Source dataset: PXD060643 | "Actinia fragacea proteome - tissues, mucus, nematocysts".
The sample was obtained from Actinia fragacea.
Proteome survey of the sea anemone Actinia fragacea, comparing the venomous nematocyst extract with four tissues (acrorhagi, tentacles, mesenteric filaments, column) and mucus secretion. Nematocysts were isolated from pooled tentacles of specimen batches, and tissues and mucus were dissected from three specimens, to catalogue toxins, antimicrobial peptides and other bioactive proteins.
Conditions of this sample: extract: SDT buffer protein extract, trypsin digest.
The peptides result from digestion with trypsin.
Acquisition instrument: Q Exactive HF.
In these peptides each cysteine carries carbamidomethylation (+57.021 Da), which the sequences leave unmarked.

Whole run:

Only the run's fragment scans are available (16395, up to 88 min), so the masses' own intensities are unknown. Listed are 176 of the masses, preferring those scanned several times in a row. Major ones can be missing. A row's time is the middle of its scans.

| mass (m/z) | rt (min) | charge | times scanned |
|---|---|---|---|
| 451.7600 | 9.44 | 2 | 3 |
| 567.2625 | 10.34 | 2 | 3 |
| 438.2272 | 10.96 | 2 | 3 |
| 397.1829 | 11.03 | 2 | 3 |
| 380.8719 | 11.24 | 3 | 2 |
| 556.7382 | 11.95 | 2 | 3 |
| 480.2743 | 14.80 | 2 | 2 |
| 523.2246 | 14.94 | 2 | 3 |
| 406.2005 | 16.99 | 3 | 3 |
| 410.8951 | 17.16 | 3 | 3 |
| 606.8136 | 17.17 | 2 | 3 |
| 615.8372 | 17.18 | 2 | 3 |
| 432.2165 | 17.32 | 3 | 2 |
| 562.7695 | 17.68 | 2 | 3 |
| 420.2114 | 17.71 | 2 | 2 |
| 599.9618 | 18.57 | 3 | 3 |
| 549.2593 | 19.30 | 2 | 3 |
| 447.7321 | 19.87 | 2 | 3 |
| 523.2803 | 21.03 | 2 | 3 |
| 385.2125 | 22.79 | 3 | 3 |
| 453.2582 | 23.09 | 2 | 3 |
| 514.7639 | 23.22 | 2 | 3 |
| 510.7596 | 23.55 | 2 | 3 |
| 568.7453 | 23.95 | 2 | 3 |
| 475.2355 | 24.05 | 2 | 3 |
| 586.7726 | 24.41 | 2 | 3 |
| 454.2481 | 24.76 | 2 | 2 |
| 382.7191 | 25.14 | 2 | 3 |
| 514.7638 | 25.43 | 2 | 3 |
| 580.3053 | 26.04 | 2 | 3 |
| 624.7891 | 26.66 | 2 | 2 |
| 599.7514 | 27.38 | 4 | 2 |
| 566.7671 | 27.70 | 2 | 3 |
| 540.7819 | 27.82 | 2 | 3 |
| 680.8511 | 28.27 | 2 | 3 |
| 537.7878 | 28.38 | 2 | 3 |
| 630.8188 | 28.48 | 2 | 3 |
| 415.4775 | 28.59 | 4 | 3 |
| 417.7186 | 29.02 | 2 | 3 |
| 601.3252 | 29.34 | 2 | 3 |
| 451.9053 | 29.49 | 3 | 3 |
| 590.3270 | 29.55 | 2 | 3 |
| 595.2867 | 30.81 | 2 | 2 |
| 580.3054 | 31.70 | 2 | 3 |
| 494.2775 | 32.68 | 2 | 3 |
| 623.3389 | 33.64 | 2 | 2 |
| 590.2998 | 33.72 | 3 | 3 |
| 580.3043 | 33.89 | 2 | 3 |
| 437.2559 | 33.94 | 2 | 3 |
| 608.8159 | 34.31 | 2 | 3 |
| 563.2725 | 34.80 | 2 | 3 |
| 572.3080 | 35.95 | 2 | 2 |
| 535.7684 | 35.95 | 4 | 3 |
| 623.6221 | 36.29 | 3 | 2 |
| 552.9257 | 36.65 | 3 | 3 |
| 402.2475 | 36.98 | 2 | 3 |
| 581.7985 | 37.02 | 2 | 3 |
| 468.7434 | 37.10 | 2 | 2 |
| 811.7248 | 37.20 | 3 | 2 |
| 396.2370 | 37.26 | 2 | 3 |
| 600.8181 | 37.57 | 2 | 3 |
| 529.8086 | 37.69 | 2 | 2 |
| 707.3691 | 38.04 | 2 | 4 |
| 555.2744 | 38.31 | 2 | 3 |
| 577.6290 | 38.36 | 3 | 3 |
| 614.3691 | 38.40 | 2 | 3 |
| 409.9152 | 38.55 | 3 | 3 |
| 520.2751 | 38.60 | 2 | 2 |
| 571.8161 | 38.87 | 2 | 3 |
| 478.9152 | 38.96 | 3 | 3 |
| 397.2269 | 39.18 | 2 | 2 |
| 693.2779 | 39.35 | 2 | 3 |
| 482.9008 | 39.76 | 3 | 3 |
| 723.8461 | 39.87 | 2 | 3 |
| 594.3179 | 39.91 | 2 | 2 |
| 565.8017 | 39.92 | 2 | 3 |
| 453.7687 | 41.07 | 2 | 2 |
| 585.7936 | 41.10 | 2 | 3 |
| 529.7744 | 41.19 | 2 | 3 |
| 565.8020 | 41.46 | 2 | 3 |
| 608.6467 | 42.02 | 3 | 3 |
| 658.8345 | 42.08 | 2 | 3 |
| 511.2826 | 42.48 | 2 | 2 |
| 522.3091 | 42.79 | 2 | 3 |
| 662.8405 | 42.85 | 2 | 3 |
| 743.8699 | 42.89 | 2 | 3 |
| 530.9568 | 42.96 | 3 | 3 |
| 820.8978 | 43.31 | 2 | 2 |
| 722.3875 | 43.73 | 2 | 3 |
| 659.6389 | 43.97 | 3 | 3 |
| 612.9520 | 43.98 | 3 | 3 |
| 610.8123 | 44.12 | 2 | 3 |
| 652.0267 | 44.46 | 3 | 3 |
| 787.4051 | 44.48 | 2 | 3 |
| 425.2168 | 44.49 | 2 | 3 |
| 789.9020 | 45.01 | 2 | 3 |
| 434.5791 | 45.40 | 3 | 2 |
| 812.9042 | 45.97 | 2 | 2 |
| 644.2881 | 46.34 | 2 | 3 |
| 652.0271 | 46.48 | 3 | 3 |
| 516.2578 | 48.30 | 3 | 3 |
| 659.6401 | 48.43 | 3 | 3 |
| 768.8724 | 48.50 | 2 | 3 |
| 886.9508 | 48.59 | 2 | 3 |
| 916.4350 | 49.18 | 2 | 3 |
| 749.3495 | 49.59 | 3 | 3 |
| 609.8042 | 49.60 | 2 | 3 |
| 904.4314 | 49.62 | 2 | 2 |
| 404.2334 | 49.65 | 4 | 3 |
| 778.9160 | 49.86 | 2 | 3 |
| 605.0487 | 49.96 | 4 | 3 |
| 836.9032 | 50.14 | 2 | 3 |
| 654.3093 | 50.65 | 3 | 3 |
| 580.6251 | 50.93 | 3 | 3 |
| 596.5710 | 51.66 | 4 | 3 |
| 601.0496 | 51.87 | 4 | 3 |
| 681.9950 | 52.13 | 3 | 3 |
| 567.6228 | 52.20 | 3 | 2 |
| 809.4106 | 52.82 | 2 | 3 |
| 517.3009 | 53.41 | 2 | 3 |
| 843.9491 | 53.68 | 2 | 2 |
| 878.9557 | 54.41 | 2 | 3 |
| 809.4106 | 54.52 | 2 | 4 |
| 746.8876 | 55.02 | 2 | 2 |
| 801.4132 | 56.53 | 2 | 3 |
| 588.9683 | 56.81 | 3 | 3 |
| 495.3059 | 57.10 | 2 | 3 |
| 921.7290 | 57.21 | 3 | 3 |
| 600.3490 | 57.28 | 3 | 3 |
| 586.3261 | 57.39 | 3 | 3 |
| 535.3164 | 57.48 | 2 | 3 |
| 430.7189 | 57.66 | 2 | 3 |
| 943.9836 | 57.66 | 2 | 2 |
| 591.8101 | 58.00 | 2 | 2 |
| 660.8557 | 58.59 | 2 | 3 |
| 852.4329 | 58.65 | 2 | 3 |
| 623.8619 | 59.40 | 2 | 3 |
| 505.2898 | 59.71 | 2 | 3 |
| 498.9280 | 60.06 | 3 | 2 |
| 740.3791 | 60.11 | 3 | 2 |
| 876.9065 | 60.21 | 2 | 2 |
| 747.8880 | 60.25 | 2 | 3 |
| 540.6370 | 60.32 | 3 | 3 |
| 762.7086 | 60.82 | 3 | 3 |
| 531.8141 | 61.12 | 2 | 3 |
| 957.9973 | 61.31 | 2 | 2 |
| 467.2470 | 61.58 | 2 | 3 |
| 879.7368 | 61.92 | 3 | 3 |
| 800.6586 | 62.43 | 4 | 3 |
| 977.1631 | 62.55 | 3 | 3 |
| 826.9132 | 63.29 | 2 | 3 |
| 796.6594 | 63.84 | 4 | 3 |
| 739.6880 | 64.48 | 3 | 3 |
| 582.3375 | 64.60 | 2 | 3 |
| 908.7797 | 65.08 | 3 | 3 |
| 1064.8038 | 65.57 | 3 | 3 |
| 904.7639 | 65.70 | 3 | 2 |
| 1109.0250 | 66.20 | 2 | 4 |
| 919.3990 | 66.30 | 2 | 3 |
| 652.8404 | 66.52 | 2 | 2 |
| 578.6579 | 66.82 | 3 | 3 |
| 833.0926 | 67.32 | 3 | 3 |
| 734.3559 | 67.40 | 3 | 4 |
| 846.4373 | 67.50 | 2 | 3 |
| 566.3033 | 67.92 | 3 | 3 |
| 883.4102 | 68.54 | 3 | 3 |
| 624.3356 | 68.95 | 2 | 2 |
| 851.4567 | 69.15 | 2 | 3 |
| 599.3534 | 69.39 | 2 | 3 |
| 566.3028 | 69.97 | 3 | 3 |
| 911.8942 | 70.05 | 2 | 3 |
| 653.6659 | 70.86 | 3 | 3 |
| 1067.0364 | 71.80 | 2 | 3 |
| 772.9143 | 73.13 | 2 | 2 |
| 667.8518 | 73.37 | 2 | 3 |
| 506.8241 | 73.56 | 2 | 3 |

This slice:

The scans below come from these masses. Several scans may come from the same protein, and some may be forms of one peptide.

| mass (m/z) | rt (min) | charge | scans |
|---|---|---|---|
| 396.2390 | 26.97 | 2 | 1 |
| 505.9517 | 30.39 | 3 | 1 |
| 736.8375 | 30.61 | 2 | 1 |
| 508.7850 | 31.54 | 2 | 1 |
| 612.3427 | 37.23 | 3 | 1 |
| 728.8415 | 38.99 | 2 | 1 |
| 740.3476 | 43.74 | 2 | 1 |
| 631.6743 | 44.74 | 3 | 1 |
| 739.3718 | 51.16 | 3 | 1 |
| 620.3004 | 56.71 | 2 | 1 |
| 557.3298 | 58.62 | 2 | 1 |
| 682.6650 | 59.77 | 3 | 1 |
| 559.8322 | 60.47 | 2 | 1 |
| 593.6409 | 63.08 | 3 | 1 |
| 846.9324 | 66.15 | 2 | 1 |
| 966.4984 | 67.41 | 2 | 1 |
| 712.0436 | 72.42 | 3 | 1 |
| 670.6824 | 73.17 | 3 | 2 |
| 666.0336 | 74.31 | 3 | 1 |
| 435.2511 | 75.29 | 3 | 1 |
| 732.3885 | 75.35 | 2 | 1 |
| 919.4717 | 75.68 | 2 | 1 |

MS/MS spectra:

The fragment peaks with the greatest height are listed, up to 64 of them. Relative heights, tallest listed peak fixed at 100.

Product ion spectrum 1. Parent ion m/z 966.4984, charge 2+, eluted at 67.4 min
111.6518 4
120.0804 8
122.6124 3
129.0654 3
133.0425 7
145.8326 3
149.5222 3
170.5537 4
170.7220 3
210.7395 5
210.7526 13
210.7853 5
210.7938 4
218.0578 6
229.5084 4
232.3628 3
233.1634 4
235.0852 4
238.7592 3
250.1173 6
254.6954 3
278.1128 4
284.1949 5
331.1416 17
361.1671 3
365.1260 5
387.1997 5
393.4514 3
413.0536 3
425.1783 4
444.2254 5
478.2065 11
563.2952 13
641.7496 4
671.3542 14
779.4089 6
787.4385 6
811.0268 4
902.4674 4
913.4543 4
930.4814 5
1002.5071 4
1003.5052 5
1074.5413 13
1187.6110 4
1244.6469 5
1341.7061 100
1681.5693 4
Peptide matches: {"LFCGLPGLATDVQTVANR": 0.90}
Protein: Proteasome subunit beta (LOC116295665, A0A6P8HVM2, Actinia tenebrosa)
Peak identities:
- 120.0804: imm F
- 133.0425: imm C(cam)
- 218.0578: internal CG
- 233.1634: a2+
- 331.1416: internal CGL
- 365.1260: internal FCG
- 478.2065: b4+
- 671.3542: y13++
- 787.4385: y7+
- 902.4674: y8+
- 1003.5052: y9+
- 1074.5413: y10+
- 1187.6110: y11+
- 1244.6469: b12+
- 1341.7061: y13+

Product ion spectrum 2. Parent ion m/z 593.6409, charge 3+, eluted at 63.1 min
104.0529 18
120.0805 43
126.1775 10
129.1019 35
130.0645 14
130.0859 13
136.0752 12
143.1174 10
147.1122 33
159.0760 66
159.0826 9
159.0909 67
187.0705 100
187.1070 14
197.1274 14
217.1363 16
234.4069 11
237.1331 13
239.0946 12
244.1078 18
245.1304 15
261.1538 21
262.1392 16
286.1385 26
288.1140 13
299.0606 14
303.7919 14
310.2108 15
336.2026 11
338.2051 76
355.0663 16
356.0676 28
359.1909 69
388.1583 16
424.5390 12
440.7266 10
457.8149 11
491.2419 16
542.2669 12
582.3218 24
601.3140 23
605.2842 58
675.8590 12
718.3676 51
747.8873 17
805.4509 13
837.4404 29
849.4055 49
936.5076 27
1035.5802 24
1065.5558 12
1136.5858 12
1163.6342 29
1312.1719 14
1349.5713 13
Peptide matches: {"DAVSGWGAVVHVIEPDK": 0.99}
Protein: Proteasome subunit beta (LOC116295665, A0A6P8HVM2, Actinia tenebrosa)
Peak identities:
- 129.1019: y1-H2O+
- 130.0859: y1-NH3+
- 147.1122: y1+
- 159.0760: a2+
- 159.0909: imm W
- 187.0705: b2+
- 187.1070: internal VS
- 237.1331: internal VH
- 244.1078: internal GW
- 262.1392: y2+
- 286.1385: b3+
- 336.2026: internal VVH
- 359.1909: y3+
- 388.1583: internal SGWG
- 582.3218: y11++
- 601.3140: y5+
- 837.4404: y7+
- 936.5076: y8+
- 1035.5802: y9+
- 1163.6342: y11+

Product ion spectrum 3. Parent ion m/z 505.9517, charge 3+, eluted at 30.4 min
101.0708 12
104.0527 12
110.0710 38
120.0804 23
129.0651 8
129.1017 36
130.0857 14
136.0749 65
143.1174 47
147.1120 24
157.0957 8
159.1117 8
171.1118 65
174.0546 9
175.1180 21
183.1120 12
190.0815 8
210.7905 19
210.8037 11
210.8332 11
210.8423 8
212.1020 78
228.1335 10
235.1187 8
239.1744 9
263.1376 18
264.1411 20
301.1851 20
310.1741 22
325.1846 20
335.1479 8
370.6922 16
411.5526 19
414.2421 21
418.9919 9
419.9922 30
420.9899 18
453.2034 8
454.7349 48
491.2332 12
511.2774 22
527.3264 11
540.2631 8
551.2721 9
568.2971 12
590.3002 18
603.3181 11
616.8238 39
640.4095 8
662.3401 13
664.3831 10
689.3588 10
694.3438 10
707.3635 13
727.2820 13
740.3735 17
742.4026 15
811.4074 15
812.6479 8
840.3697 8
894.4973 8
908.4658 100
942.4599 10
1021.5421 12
Peptide matches: {"VALPNLPAHQQTAR": 0.99}
Protein: Uncharacterized protein LOC116300823 (LOC116300823, A0A6P8IFX5, Actinia tenebrosa)
Peak identities:
- 101.0708: imm Q
- 110.0710: imm H
- 143.1174: a2+
- 171.1118: b2+
- 175.1180: y1+
- 325.1846: internal LPN
- 370.6922: y6++
- 411.5526: y11+++
- 454.7349: y8++
- 511.2774: y9++
- 568.2971: y10++
- 603.3181: y5+
- 616.8238: y11++
- 740.3735: y6+
- 811.4074: y7+
- 908.4658: y8+
- 1021.5421: y9+

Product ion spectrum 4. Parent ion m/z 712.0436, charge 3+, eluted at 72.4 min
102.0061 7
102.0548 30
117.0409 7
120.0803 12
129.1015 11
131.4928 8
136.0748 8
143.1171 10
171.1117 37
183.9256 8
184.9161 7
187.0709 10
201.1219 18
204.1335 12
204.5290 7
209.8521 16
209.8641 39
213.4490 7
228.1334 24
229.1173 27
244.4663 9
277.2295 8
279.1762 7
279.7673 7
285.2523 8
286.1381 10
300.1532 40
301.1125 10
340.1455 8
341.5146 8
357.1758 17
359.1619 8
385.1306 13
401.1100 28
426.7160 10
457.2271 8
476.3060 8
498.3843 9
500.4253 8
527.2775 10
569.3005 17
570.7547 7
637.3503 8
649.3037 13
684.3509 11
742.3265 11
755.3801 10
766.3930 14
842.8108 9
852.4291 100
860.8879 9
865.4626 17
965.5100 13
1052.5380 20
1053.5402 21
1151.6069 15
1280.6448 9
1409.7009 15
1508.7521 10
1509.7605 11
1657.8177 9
Peptide matches: {"LGEVGAVVEEVSIPWHLDGK": 0.99}
Protein: Uncharacterized protein LOC116298327 (LOC116298327, A0A6P8ICA5, Actinia tenebrosa)
Peak identities:
- 102.0548: imm E
- 129.1015: y1-H2O+
- 143.1171: a2+
- 171.1117: b2+
- 204.1335: y2+
- 228.1334: internal VGA
- 286.1381: internal GEV
- 300.1532: b3+
- 357.1758: internal EVGA
- 426.7160: y7++
- 457.2271: internal VVEE
- 527.2775: b6+
- 569.3005: y5+
- 649.3037: internal PWHLD
- 755.3801: y6+
- 852.4291: y7+
- 965.5100: y8+
- 1052.5380: y9+
- 1053.5402: y9+ isotope
- 1151.6069: y10+
- 1280.6448: y11+
- 1409.7009: y12+
- 1508.7521: y13+
- 1509.7605: y13+ isotope
Looks chimeric with: EDLQGQAIANDIVELDYVK/3 at m/z 711.70, with y5+ 637.3503, b7+ 742.3265, y6+ 766.3930, y7+ 865.4626

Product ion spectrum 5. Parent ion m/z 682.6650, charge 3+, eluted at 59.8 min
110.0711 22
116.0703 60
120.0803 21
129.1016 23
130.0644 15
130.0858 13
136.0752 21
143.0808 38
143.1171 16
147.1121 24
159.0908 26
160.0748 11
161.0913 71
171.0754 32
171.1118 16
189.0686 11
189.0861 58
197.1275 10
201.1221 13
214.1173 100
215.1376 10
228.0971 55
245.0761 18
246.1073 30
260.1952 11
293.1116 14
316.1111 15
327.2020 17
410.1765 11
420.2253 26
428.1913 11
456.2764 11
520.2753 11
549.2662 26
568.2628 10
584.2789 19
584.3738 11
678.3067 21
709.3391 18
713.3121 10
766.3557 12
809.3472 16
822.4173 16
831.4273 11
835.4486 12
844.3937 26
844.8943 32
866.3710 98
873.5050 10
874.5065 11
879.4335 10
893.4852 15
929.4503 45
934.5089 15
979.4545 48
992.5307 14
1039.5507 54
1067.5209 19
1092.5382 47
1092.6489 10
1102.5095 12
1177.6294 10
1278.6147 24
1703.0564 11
Peptide matches: {"STGLGTNHWLIGMEECLK": 0.99}
Protein: N-acetyl-D-glucosamine kinase (LOC116301978, A0A6P8IJX4, Actinia tenebrosa)
Peak identities:
- 110.0711: imm H
- 129.1016: y1-H2O+
- 130.0858: y1-NH3+
- 143.1171: internal GL-CO
- 147.1121: y1+
- 159.0908: imm W
- 161.0913: a2+
- 171.0754: b2-H2O+
- 171.1118: internal GL
- 189.0686: internal GM
- 189.0861: b2+
- 228.0971: b3-H2O+
- 246.1073: b3+
- 260.1952: y2+
- 410.1765: internal GTNH
- 420.2253: y3+
- 549.2662: y4+
- 678.3067: y5+
- 809.3472: y6+
- 844.3937: y14++
- 844.8943: y14++ isotope
- 866.3710: y7+
- 929.4503: y16++
- 979.4545: y8+
- 1067.5209: b10+
- 1092.5382: y9+
- 1278.6147: y10+

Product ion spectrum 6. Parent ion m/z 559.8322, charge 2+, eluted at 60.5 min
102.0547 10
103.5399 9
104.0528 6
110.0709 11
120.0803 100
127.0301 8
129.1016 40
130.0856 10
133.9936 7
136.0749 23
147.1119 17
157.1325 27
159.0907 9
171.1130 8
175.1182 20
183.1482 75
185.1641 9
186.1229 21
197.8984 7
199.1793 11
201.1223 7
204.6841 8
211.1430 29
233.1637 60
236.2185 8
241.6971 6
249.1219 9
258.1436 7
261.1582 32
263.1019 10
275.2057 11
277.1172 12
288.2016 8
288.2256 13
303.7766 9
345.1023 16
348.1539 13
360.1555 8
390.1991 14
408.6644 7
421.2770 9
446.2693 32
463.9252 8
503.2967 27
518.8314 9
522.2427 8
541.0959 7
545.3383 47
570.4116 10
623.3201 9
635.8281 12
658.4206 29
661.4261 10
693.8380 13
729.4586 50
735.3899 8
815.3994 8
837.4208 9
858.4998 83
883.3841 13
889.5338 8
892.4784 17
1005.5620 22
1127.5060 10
Peptide matches: {"IFEALVGTLR": 0.99}
Protein: Costars family protein v1g158749-like (LOC116299369, A0A6P8I5P4, Actinia tenebrosa)
Peak identities:
- 102.0547: imm E
- 120.0803: imm F
- 175.1182: y1+
- 233.1637: a2+
- 249.1219: internal FE-CO
- 258.1436: internal VGT
- 261.1582: b2+
- 277.1172: internal FE
- 288.2016: y2+
- 348.1539: internal FEA
- 390.1991: b3+
- 446.2693: y4+
- 545.3383: y5+
- 658.4206: y6+
- 729.4586: y7+
- 858.4998: y8+
- 1005.5620: y9+

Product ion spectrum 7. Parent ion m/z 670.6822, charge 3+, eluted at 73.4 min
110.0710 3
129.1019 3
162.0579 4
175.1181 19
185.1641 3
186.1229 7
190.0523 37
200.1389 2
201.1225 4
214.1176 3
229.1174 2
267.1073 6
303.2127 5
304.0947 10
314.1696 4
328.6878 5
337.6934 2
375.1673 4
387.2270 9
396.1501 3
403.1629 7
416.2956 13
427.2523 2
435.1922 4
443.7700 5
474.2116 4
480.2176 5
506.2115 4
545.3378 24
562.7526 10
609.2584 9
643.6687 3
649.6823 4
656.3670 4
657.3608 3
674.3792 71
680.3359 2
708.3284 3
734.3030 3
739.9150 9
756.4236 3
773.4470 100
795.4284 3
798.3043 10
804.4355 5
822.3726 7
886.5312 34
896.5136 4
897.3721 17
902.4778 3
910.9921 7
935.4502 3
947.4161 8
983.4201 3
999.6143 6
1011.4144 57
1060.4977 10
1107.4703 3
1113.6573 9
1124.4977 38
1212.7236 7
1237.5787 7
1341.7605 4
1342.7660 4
Peptide matches: {"(ac)-M(ox)NVEHEVNLLVEELKR": 0.99}
Protein: Costars family protein v1g158749-like (LOC116299369, A0A6P8I5P4, Actinia tenebrosa)
Peak identities:
- 110.0710: imm H
- 162.0579: a1+
- 175.1181: y1+
- 186.1229: internal NV-CO
- 190.0523: b1+
- 200.1389: y3-NH3++
- 201.1225: internal VE-CO
- 214.1176: internal NV
- 229.1174: internal VE
- 267.1073: internal EH
- 303.2127: y2+
- 304.0947: b2+
- 328.6878: y5-H2O++
- 337.6934: y5++
- 375.1673: a3+
- 387.2270: y6++
- 396.1501: internal EHE
- 403.1629: b3+
- 416.2956: y3+
- 443.7700: y7++
- 480.2176: internal NVEH
- 506.2115: b8++
- 545.3378: y4+
- 562.7526: b9++
- 656.3670: y5-H2O+
- 674.3792: y5+
- 734.3030: b6-CH4SO+
- 739.9150: y12++
- 756.4236: y6-NH3+
- 773.4470: y6+
- 795.4284: y13-H2O++
- 798.3043: b6+
- 804.4355: y13++
- 886.5312: y7+
- 897.3721: b7+
- 902.4778: y15-NH3++
- 910.9921: y15++
- 947.4161: b8-CH4SO+
- 983.4201: a8+
- 999.6143: y8+
- 1011.4144: b8+
- 1060.4977: b9-CH4SO+
- 1107.4703: b9-NH3+
- 1113.6573: y9+
- 1124.4977: b9+
- 1212.7236: y10+
- 1237.5787: b10+
- 1341.7605: y11+
- 1342.7660: y11+ isotope

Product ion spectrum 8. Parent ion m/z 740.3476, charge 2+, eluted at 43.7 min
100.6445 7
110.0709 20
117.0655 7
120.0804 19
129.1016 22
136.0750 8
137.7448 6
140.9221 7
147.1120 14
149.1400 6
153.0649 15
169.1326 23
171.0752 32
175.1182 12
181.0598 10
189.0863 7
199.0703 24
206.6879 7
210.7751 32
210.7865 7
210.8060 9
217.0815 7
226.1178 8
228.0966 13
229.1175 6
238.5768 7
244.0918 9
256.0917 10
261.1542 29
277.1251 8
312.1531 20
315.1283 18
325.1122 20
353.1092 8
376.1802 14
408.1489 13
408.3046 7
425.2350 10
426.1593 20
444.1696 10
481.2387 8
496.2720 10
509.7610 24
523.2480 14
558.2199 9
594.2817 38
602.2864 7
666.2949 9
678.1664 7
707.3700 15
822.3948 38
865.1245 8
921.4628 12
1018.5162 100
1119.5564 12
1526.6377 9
Peptide matches: {"ESGSTPVDIAFDNK": 0.90}
Protein: IgLON family member 5-like (LOC116289939, A0A6P8H8H7, Actinia tenebrosa)
Peak identities:
- 120.0804: imm F
- 129.1016: y1-H2O+
- 147.1120: y1+
- 189.0863: a2+
- 199.0703: b2-H2O+
- 217.0815: b2+
- 229.1175: internal DI
- 256.0917: b3-H2O+
- 261.1542: y2+
- 312.1531: internal PVD
- 376.1802: y3+
- 425.2350: internal PVDI
- 444.1696: b5-H2O+
- 496.2720: internal PVDIA
- 509.7610: y9++
- 523.2480: y4+
- 594.2817: y5+
- 707.3700: y6+
- 822.3948: y7+
- 921.4628: y8+
- 1018.5162: y9+
- 1119.5564: y10+

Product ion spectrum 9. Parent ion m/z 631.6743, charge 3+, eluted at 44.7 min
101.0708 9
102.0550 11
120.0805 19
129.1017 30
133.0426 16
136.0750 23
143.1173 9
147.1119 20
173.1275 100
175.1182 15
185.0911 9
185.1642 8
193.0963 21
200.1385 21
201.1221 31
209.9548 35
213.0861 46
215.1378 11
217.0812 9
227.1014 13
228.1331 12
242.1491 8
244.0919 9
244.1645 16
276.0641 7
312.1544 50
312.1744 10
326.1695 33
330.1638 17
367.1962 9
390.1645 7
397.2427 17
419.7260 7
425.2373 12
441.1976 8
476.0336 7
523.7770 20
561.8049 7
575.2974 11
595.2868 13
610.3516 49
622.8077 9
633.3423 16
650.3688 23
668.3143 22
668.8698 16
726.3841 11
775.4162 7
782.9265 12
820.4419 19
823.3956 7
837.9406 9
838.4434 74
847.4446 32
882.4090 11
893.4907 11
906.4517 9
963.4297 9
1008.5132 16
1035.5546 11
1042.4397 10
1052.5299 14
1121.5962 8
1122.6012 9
Peptide matches: {"TVELDTLLDDKPIQHR": 0.99}
Protein: Gelsolin-like protein 1 (LOC116300251, A0A6P8IEX9, Actinia tenebrosa)
Peak identities:
- 101.0708: imm Q
- 102.0550: imm E
- 173.1275: a2+
- 175.1182: y1+
- 201.1221: b2+
- 312.1544: b3-H2O+
- 312.1744: y2+
- 330.1638: b3+
- 425.2373: b4-H2O+
- 633.3423: y5-NH3+
- 650.3688: y5+
- 837.9406: y14-H2O++
- 893.4907: y7+
- 1008.5132: y8+
- 1121.5962: y9+
- 1122.6012: y9+ isotope

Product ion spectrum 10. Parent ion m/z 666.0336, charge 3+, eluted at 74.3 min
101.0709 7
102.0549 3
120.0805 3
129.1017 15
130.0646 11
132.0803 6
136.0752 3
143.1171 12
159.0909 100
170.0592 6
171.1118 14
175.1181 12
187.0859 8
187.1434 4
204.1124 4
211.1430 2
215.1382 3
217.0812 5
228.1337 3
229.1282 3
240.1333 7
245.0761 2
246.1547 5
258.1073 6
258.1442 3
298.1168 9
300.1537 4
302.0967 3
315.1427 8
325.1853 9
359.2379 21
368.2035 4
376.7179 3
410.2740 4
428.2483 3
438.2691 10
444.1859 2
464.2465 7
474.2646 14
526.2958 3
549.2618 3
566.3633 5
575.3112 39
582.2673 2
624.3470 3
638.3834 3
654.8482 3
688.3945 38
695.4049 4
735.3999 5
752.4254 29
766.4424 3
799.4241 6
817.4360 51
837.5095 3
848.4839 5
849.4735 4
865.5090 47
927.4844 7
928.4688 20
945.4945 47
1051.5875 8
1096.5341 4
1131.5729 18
Peptide matches: {"VAEKPLNIWQELTDLAR": 0.99}
Protein: Kynurenine--oxoglutarate transaminase 3-like (LOC116293035, A0A6P8HMP6, Actinia tenebrosa)
Peak identities:
- 101.0709: imm Q
- 102.0549: imm E
- 143.1171: a2+
- 159.0909: imm W
- 171.1118: b2+
- 175.1181: y1+
- 187.1434: internal LT-CO
- 211.1430: internal PL
- 215.1382: internal LT
- 217.0812: internal TD
- 228.1337: internal LN
- 229.1282: y2-NH3+
- 240.1333: internal EK-H2O
- 246.1547: y2+
- 258.1073: internal QE
- 258.1442: internal EK
- 300.1537: b3+
- 315.1427: internal WQ
- 325.1853: internal PLN
- 359.2379: y3+
- 368.2035: b7-NH3++
- 376.7179: b7++
- 428.2483: b4+
- 438.2691: internal PLNI
- 444.1859: internal WQE
- 464.2465: y8-H2O++
- 474.2646: y4+
- 526.2958: b9++
- 575.3112: y5+
- 624.3470: internal PLNIW
- 638.3834: b6+
- 654.8482: b11++
- 688.3945: y6+
- 735.3999: b7-NH3+
- 752.4254: b7+
- 799.4241: y7-H2O+
- 817.4360: y7+
- 837.5095: a8+
- 848.4839: b8-NH3+
- 865.5090: b8+
- 927.4844: y8-H2O+
- 928.4688: y8-NH3+
- 945.4945: y8+
- 1051.5875: b9+
- 1131.5729: y9+

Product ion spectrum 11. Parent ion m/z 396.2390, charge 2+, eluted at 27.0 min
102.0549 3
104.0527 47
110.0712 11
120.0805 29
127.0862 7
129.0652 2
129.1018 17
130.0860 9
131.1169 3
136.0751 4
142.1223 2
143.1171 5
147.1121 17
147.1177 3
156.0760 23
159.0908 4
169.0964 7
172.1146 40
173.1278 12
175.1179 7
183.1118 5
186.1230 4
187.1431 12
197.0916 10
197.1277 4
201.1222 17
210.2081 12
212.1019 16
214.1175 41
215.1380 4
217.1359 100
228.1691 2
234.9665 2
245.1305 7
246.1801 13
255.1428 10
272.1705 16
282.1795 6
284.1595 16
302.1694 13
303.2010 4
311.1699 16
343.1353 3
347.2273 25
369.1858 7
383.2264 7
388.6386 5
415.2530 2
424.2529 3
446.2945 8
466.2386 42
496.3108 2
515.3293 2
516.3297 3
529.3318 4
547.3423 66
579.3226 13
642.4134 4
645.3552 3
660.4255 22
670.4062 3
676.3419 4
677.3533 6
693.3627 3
Peptide matches: {"MITVTVK": 0.99}
Protein: IgLON family member 5-like (LOC116289939, A0A6P8H8H7, Actinia tenebrosa)
Peak identities:
- 104.0527: imm M
- 129.1018: y1-H2O+
- 130.0860: y1-NH3+
- 147.1121: y1+
- 215.1380: y4-NH3++
- 217.1359: a2+
- 228.1691: y2-H2O+
- 245.1305: b2+
- 246.1801: y2+
- 284.1595: internal TVT-H2O
- 302.1694: internal TVT
- 347.2273: y3+
- 415.2530: internal ITVT
- 446.2945: y4+
- 529.3318: y5-H2O+
- 547.3423: y5+
- 642.4134: y6-H2O+
- 645.3552: b6+
- 660.4255: y6+

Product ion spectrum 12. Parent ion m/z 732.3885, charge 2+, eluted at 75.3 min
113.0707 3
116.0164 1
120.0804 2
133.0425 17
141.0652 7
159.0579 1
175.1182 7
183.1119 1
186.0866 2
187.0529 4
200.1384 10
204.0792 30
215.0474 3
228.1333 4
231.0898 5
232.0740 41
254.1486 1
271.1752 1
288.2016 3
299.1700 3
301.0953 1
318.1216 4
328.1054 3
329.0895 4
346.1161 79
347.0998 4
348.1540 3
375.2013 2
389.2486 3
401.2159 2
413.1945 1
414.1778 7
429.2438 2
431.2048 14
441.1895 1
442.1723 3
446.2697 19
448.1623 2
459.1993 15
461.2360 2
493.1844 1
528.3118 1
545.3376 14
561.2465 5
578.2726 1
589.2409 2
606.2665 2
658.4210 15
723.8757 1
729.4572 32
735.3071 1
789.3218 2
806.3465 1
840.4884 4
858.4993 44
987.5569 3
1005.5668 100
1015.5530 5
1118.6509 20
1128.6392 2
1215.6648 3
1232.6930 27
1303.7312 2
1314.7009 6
Against scan 6, this peptide measures about 345.11 Da heavier. Recurring here: that scan's y1+, y2+, y4+, y5+, y6+, y7+, y8+ and y9+. Moved by the same mass: that scan's b2+ to 606.2665 (b5+ here), b3+ to 735.3071 (b6+ here).
Peptide matches: {"CANIFEALVGTLR": 0.99}
Protein: Costars family protein v1g158749-like (LOC116299369, A0A6P8I5P4, Actinia tenebrosa)
Peak identities:
- 120.0804: imm F
- 133.0425: a1+
- 175.1182: y1+
- 186.0866: internal AN
- 200.1384: internal NI-CO
- 204.0792: a2+
- 228.1333: internal NI
- 232.0740: b2+
- 271.1752: y2-NH3+
- 288.2016: y2+
- 299.1700: internal ANI
- 318.1216: a3+
- 328.1054: b3-H2O+
- 329.0895: b3-NH3+
- 346.1161: b3+
- 348.1540: internal FEA
- 375.2013: internal NIF
- 389.2486: y3+
- 429.2438: y4-NH3+
- 431.2048: a4+
- 441.1895: b4-H2O+
- 442.1723: b4-NH3+
- 446.2697: y4+
- 459.1993: b4+
- 461.2360: internal IFEA
- 528.3118: y5-NH3+
- 545.3376: y5+
- 578.2726: a5+
- 589.2409: b5-NH3+
- 606.2665: b5+
- 658.4210: y6+
- 723.8757: precursor-NH3++
- 729.4572: y7+
- 735.3071: b6+
- 789.3218: b7-NH3+
- 806.3465: b7+
- 840.4884: y8-H2O+
- 858.4993: y8+
- 987.5569: y9-H2O+
- 1005.5668: y9+
- 1118.6509: y10+
- 1215.6648: y11-NH3+
- 1232.6930: y11+
- 1303.7312: y12+

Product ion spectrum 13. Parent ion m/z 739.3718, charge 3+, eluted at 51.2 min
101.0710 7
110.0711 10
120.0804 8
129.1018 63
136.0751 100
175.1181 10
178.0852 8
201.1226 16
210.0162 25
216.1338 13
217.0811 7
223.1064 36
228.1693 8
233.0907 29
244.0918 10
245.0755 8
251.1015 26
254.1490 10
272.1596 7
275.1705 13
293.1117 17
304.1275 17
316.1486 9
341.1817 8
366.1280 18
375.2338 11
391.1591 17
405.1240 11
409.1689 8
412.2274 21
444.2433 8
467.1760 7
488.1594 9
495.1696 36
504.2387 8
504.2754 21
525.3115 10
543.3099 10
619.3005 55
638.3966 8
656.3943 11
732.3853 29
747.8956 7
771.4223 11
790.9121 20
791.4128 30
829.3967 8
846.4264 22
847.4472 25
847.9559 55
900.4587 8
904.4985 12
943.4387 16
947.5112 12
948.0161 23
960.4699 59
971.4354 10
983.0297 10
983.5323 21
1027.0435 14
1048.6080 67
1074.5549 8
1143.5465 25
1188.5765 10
Peptide matches: {"VKSEVLDEQDINNLDESLR": 0.99}
Protein: Gelsolin-like protein 1 (LOC116300251, A0A6P8IEX9, Actinia tenebrosa)
Peak identities:
- 101.0710: imm Q
- 175.1181: y1+
- 228.1693: b2+
- 272.1596: b5++
- 316.1486: internal SEV
- 375.2338: y3+
- 444.2433: b4+
- 488.1594: internal DEQD
- 504.2754: y4+
- 543.3099: b5+
- 619.3005: y5+
- 656.3943: b6+
- 732.3853: y6+
- 771.4223: b7+
- 829.3967: y7-NH3+
- 846.4264: y7+
- 900.4587: b8+
- 943.4387: y8-NH3+
- 960.4699: y8+
- 1143.5465: b10+
- 1188.5765: y10+
Looks chimeric with: YSASIISDDSKPAELLLHGAK/3 at m/z 739.06, with b2+ 251.1015, y3+ 275.1705, b4+ 409.1689, y4+ 412.2274, y5+ 525.3115, y6+ 638.3966, y10+ 1048.6080

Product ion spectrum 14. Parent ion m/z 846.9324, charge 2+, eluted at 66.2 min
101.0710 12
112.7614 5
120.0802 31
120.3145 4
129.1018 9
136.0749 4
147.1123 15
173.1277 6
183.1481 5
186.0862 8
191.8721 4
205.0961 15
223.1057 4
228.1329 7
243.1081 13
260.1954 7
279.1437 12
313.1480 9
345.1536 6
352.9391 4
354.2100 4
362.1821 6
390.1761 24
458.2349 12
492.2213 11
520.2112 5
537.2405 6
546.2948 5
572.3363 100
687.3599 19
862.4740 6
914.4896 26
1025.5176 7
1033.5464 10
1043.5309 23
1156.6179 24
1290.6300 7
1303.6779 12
Peptide matches: {"FGGQFLENLDPSQLK": 0.99}
Protein: Vacuolar protein sorting-associated protein 13A-like (LOC116294988, A0A6P8HSY8, Actinia tenebrosa)
Peak identities:
- 101.0710: imm Q
- 120.0802: imm F
- 129.1018: y1-H2O+
- 147.1123: y1+
- 186.0862: internal GQ
- 205.0961: b2+
- 228.1329: internal NL
- 243.1081: internal GGQ
- 260.1954: y2+
- 313.1480: internal PSQ
- 362.1821: a4+
- 390.1761: b4+
- 520.2112: b5-NH3+
- 537.2405: b5+
- 572.3363: y5+
- 687.3599: y6+
- 914.4896: y8+
- 1025.5176: y9-H2O+
- 1043.5309: y9+
- 1156.6179: y10+
- 1303.6779: y11+

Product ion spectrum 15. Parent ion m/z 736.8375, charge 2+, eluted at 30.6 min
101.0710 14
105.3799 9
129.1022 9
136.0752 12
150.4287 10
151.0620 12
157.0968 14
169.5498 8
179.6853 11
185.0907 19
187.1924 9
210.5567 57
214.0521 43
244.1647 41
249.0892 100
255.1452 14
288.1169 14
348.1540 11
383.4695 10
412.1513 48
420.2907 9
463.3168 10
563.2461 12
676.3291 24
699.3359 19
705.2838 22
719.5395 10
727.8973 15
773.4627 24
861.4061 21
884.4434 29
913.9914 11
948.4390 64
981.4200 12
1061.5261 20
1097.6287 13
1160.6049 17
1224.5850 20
Peptide matches: {"TM(ox)YISGQLGM(ox)DPK": 0.90}
Protein: 2-iminobutanoate/2-iminopropanoate deaminase-like isoform X2 (LOC116288938, A0A6P8HGF7, Actinia tenebrosa)
Peak identities:
- 101.0710: imm Q
- 129.1022: y1-H2O+
- 136.0752: imm Y
- 185.0907: b2-CH4SO+
- 244.1647: y2+
- 249.0892: b2+
- 348.1540: b3-CH4SO+
- 412.1513: b3+
- 563.2461: y5+
- 676.3291: y6+
- 861.4061: y8+
- 884.4434: y9-CH4SO+
- 948.4390: y9+
- 1061.5261: y10+
- 1224.5850: y11+

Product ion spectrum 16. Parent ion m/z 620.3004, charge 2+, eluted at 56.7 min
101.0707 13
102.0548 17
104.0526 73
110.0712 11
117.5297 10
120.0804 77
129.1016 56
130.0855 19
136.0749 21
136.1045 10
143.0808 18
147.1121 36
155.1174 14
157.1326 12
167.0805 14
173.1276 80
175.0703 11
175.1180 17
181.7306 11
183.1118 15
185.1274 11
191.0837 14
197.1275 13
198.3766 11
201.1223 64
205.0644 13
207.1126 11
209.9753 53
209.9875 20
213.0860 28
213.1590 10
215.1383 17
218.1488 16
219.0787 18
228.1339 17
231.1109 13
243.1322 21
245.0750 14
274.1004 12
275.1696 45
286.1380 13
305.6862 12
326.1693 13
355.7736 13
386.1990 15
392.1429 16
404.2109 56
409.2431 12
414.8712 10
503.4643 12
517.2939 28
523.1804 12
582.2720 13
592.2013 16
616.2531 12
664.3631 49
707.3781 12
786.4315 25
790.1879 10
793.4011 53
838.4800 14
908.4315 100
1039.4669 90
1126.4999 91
Peptide matches: {"LSMDEFIEGAK": 0.99}
Protein: Neurocalcin homolog isoform X1 (LOC116305731, A0A6P8IWQ5, Actinia tenebrosa)
Peak identities:
- 102.0548: imm E
- 104.0526: imm M
- 120.0804: imm F
- 129.1016: y1-H2O+
- 130.0855: y1-NH3+
- 147.1121: y1+
- 173.1276: a2+
- 183.1118: b2-H2O+
- 191.0837: internal SM-CO
- 201.1223: b2+
- 215.1383: internal IE-CO
- 218.1488: y2+
- 219.0787: internal SM
- 243.1322: internal IE
- 245.0750: internal DE
- 275.1696: y3+
- 386.1990: y4-H2O+
- 392.1429: internal DEF
- 404.2109: y4+
- 517.2939: y5+
- 523.1804: internal MDEF
- 664.3631: y6+
- 793.4011: y7+
- 908.4315: y8+
- 1039.4669: y9+
- 1126.4999: y10+

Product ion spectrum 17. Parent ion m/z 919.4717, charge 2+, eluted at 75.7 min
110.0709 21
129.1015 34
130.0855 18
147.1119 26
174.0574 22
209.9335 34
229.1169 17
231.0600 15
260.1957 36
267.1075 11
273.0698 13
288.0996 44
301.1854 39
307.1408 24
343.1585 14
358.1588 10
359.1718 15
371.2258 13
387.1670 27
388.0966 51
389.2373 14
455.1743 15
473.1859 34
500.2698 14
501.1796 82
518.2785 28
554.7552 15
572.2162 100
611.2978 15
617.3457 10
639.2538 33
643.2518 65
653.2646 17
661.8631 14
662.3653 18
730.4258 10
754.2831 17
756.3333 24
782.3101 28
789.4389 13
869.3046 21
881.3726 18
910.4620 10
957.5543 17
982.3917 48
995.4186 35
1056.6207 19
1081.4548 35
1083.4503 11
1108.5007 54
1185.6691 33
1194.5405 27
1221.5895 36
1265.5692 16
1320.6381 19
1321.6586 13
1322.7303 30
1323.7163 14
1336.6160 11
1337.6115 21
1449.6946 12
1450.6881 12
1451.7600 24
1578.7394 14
Peptide matches: {"(ac)-MNVEHEVNLLVEELK": 0.99}
Protein: Costars family protein v1g158749-like (LOC116299369, A0A6P8I5P4, Actinia tenebrosa)
Peak identities:
- 110.0709: imm H
- 129.1015: y1-H2O+
- 130.0855: y1-NH3+
- 147.1119: y1+
- 174.0574: b1+
- 229.1169: internal VE
- 260.1957: y2+
- 267.1075: internal EH
- 288.0996: b2+
- 343.1585: internal NVE
- 358.1588: internal VEE
- 359.1718: a3+
- 371.2258: y3-H2O+
- 387.1670: b3+
- 389.2373: y3+
- 500.2698: y4-H2O+
- 518.2785: y4+
- 554.7552: b9++
- 611.2978: b10++
- 617.3457: y5+
- 653.2646: b5+
- 661.8631: y11++
- 662.3653: y11++ isotope
- 730.4258: y6+
- 782.3101: b6+
- 881.3726: b7+
- 910.4620: precursor-H2O++
- 957.5543: y8+
- 995.4186: b8+
- 1056.6207: y9+
- 1108.5007: b9+
- 1185.6691: y10+
- 1221.5895: b10+
- 1320.6381: b11+
- 1322.7303: y11+
- 1449.6946: b12+
- 1450.6881: b12+ isotope
- 1451.7600: y12+
- 1578.7394: b13+

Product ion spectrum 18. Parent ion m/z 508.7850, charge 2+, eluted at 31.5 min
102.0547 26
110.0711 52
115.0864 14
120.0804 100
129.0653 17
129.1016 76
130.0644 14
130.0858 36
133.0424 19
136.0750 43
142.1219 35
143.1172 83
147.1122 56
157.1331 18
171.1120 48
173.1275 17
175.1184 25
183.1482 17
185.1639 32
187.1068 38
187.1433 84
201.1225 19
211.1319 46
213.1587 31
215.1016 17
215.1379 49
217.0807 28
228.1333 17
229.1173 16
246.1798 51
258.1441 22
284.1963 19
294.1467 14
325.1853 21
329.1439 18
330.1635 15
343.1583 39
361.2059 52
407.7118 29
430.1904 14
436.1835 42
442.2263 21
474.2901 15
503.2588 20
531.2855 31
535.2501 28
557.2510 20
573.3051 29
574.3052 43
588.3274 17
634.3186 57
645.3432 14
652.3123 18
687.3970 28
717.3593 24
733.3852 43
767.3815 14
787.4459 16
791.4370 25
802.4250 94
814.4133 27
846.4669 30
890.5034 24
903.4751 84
Peptide matches: {"ITDVNIDVK": 0.99}
Protein: Vacuolar protein sorting-associated protein 13A-like (LOC116294988, A0A6P8HSY8, Actinia tenebrosa)
Peak identities:
- 129.1016: y1-H2O+
- 130.0858: y1-NH3+
- 147.1122: y1+
- 187.1433: a2+
- 215.1379: b2+
- 246.1798: y2+
- 329.1439: internal DVN
- 330.1635: b3+
- 343.1583: internal NID
- 361.2059: y3+
- 430.1904: internal TDVN
- 442.2263: internal DVNI
- 474.2901: y4+
- 588.3274: y5+
- 687.3970: y6+
- 802.4250: y7+
- 903.4751: y8+

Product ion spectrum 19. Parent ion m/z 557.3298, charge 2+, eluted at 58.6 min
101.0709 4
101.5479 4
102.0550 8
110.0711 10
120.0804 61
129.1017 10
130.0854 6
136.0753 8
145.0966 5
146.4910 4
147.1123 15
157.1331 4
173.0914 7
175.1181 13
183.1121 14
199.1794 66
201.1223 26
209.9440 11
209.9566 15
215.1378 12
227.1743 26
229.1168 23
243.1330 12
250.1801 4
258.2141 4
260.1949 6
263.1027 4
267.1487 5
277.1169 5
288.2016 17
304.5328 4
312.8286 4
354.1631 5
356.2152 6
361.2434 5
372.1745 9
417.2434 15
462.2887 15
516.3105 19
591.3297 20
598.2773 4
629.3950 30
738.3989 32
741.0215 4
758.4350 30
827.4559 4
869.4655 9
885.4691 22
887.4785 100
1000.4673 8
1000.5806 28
Peptide matches: {"ILEELVELR": 0.99}
Protein: Thimet oligopeptidase-like (LOC116297513, A0A6P8HZ08, Actinia tenebrosa)
Peak identities:
- 102.0550: imm E
- 175.1181: y1+
- 199.1794: a2+
- 201.1223: internal VE-CO
- 215.1378: internal LE-CO
- 227.1743: b2+
- 229.1168: internal VE
- 243.1330: internal LE
- 288.2016: y2+
- 354.1631: internal LEE-H2O
- 356.2152: b3+
- 372.1745: internal LEE
- 417.2434: y3+
- 516.3105: y4+
- 629.3950: y5+
- 758.4350: y6+
- 869.4655: y7-H2O+
- 887.4785: y7+

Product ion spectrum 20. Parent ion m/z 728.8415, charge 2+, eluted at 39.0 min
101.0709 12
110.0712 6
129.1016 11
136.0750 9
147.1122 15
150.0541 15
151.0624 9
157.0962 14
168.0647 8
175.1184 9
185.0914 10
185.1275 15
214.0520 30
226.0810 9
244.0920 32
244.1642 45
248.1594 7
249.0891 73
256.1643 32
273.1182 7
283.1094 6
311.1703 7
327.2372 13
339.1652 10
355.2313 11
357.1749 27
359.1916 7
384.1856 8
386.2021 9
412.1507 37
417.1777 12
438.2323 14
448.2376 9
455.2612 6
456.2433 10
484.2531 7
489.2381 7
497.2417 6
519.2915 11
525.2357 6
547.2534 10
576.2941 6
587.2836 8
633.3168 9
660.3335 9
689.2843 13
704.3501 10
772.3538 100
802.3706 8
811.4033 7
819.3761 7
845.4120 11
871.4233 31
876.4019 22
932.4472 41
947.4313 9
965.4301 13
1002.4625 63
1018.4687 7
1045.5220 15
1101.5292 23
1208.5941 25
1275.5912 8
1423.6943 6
Against scan 15, this peptide measures about 15.99 Da lighter. Recurring here: scan 15's b2+, b3+ and y2+. Moved by the same mass: that scan's y5+ to 547.2534, y6+ to 660.3335, y8+ to 845.4120, y9+ to 932.4472, y10+ to 1045.5220.
Peptide matches: {"TM(ox)YISGQLGMDPK": 0.99}
Protein: 2-iminobutanoate/2-iminopropanoate deaminase-like isoform X2 (LOC116288938, A0A6P8HGF7, Actinia tenebrosa)
Peak identities:
- 101.0709: imm Q
- 129.1016: y1-H2O+
- 136.0750: imm Y
- 147.1122: y1+
- 185.0914: b2-CH4SO+
- 244.1642: y2+
- 249.0891: b2+
- 273.1182: internal SGQ
- 359.1916: y3+
- 386.2021: internal ISGQ
- 412.1507: b3+
- 417.1777: internal LGMD
- 497.2417: a4+
- 525.2357: b4+
- 547.2534: y5+
- 660.3335: y6+
- 845.4120: y8+
- 932.4472: y9+
- 1045.5220: y10+
- 1208.5941: y11+

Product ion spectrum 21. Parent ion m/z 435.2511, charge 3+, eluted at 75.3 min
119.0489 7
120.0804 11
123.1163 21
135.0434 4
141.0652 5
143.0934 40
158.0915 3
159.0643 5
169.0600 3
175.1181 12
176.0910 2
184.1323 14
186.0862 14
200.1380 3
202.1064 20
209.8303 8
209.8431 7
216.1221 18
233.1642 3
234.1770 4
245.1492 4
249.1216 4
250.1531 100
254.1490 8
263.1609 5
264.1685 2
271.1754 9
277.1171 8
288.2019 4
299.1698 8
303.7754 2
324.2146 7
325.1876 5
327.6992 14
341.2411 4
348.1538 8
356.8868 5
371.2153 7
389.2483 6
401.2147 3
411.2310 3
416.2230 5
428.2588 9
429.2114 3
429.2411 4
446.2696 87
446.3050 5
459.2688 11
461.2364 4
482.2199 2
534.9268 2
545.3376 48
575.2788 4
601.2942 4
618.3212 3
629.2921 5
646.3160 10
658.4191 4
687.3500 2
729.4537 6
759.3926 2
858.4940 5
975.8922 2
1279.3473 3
Compared with scan 12, this peptide measures about 160.03 Da lighter. Recurring here: scan 12's y1+, y2+, y3+, y4+, y5+, y6+, y7+ and y8+. Shifted by that mass: that scan's b3+ to 186.0862 (b2+ here), b4+ to 299.1698 (b3+ here), b6+ to 575.2788 (b5+ here), b7+ to 646.3160 (b6+ here).
Peptide matches: {"ANIFEALVGTLR": 0.99}
Protein: Costars family protein v1g158749-like (LOC116299369, A0A6P8I5P4, Actinia tenebrosa)
Peak identities:
- 120.0804: imm F
- 158.0915: a2+
- 169.0600: b2-NH3+
- 175.1181: y1+
- 186.0862: b2+
- 264.1685: y5-H2O++
- 271.1754: a3+
- 288.2019: y2+
- 299.1698: b3+
- 348.1538: internal FEA
- 389.2483: y3+
- 428.2588: y4-H2O+
- 429.2114: b4-NH3+
- 429.2411: precursor-H2O+++
- 446.2696: y4+
- 461.2364: internal IFEA
- 545.3376: y5+
- 575.2788: b5+
- 618.3212: a6+
- 629.2921: b6-NH3+
- 646.3160: b6+
- 658.4191: y6+
- 729.4537: y7+
- 759.3926: b7+
- 858.4940: y8+

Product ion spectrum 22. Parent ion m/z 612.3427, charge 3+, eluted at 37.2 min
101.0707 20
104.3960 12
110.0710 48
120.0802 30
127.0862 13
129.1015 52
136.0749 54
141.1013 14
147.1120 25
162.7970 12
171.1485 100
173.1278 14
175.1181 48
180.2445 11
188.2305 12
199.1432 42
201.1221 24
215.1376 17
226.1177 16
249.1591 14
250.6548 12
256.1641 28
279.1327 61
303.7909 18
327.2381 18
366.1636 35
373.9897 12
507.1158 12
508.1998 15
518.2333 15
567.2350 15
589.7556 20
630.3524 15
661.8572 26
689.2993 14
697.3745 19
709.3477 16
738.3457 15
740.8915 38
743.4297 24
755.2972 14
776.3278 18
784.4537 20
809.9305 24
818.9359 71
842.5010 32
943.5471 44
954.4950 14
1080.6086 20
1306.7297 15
Peptide matches: {"VVGVSAGGQHTVLLVQDR": 0.99}
Protein: Regulator of chromosome condensation-like (LOC116295275, A0A6P8HUH7, Actinia tenebrosa)
Peak identities:
- 101.0707: imm Q
- 110.0710: imm H
- 171.1485: a2+
- 173.1278: internal TV-CO
- 175.1181: y1+
- 199.1432: b2+
- 201.1221: internal TV
- 256.1641: b3+
- 630.3524: y5+
- 661.8572: y12++
- 697.3745: y13++
- 740.8915: y14++
- 743.4297: y6+
- 809.9305: y16-H2O++
- 818.9359: y16++
- 842.5010: y7+
- 943.5471: y8+
- 1080.6086: y9+

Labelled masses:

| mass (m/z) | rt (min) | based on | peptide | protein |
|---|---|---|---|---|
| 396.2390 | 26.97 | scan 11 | MITVTVK | IgLON family member 5-like (A0A6P8H8H7) |
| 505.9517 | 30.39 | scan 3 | VALPNLPAHQQTAR | Uncharacterized protein LOC116300823 (A0A6P8IFX5) |
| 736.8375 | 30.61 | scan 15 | TM(ox)YISGQLGM(ox)DPK | 2-iminobutanoate/2-iminopropanoate deaminase-like isoform X2 (A0A6P8HGF7) |
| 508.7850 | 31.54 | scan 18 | ITDVNIDVK | Vacuolar protein sorting-associated protein 13A-like (A0A6P8HSY8) |
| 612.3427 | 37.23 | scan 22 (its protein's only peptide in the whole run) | VVGVSAGGQHTVLLVQDR | Regulator of chromosome condensation-like (A0A6P8HUH7) (rests on one peptide) |
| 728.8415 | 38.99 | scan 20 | TM(ox)YISGQLGMDPK | 2-iminobutanoate/2-iminopropanoate deaminase-like isoform X2 (A0A6P8HGF7) |
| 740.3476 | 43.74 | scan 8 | ESGSTPVDIAFDNK | IgLON family member 5-like (A0A6P8H8H7) |
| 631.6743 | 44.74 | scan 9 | TVELDTLLDDKPIQHR | Gelsolin-like protein 1 (A0A6P8IEX9) |
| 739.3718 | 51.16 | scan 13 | VKSEVLDEQDINNLDESLR | Gelsolin-like protein 1 (A0A6P8IEX9) |
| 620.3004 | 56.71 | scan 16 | LSMDEFIEGAK | Neurocalcin homolog isoform X1 (A0A6P8IWQ5) |
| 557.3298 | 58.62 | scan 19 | ILEELVELR | Thimet oligopeptidase-like (A0A6P8HZ08) |
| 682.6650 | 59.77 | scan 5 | STGLGTNHWLIGMEECLK | N-acetyl-D-glucosamine kinase (A0A6P8IJX4) |
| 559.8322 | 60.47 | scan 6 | IFEALVGTLR | Costars family protein v1g158749-like (A0A6P8I5P4) |
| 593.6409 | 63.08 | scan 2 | DAVSGWGAVVHVIEPDK | Proteasome subunit beta (A0A6P8HVM2) |
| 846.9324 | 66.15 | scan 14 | FGGQFLENLDPSQLK | Vacuolar protein sorting-associated protein 13A-like (A0A6P8HSY8) |
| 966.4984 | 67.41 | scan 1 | LFCGLPGLATDVQTVANR | Proteasome subunit beta (A0A6P8HVM2) |
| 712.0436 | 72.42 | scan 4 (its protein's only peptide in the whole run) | LGEVGAVVEEVSIPWHLDGK | Uncharacterized protein LOC116298327 (A0A6P8ICA5) (rests on one peptide) |
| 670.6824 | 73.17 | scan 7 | (ac)-M(ox)NVEHEVNLLVEELKR | Costars family protein v1g158749-like (A0A6P8I5P4) |
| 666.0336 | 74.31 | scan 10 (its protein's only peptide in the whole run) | VAEKPLNIWQELTDLAR | Kynurenine--oxoglutarate transaminase 3-like (A0A6P8HMP6) (rests on one peptide) |
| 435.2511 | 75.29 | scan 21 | ANIFEALVGTLR | Costars family protein v1g158749-like (A0A6P8I5P4) |
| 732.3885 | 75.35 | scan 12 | CANIFEALVGTLR | Costars family protein v1g158749-like (A0A6P8I5P4) |
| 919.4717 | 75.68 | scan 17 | (ac)-MNVEHEVNLLVEELK | Costars family protein v1g158749-like (A0A6P8I5P4) |

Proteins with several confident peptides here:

- Scans 1 and 2: 2 peptides of Proteasome subunit beta (LOC116295665, A0A6P8HVM2, Actinia tenebrosa). These scans cover residues 49-66 and 178-194 of its 205 residues.
- Scans 6, 7, 12, 17 and 21: 5 peptides of Costars family protein v1g158749-like (LOC116299369, A0A6P8I5P4, Actinia tenebrosa). These scans cover residues 1-16 and 39-51 of its 82 residues.
- Scans 8 and 11: 2 peptides of IgLON family member 5-like (LOC116289939, A0A6P8H8H7, Actinia tenebrosa). These scans cover residues 48-61 and 207-213 of its 278 residues.
- Scans 9 and 13: 2 peptides of Gelsolin-like protein 1 (LOC116300251, A0A6P8IEX9, Actinia tenebrosa). These scans cover residues 114-129 and 236-254 of its 369 residues.
- Scans 14 and 18: 2 peptides of Vacuolar protein sorting-associated protein 13A-like (LOC116294988, A0A6P8HSY8, Actinia tenebrosa). These scans cover residues 14-28 and 661-669 of its 3641 residues.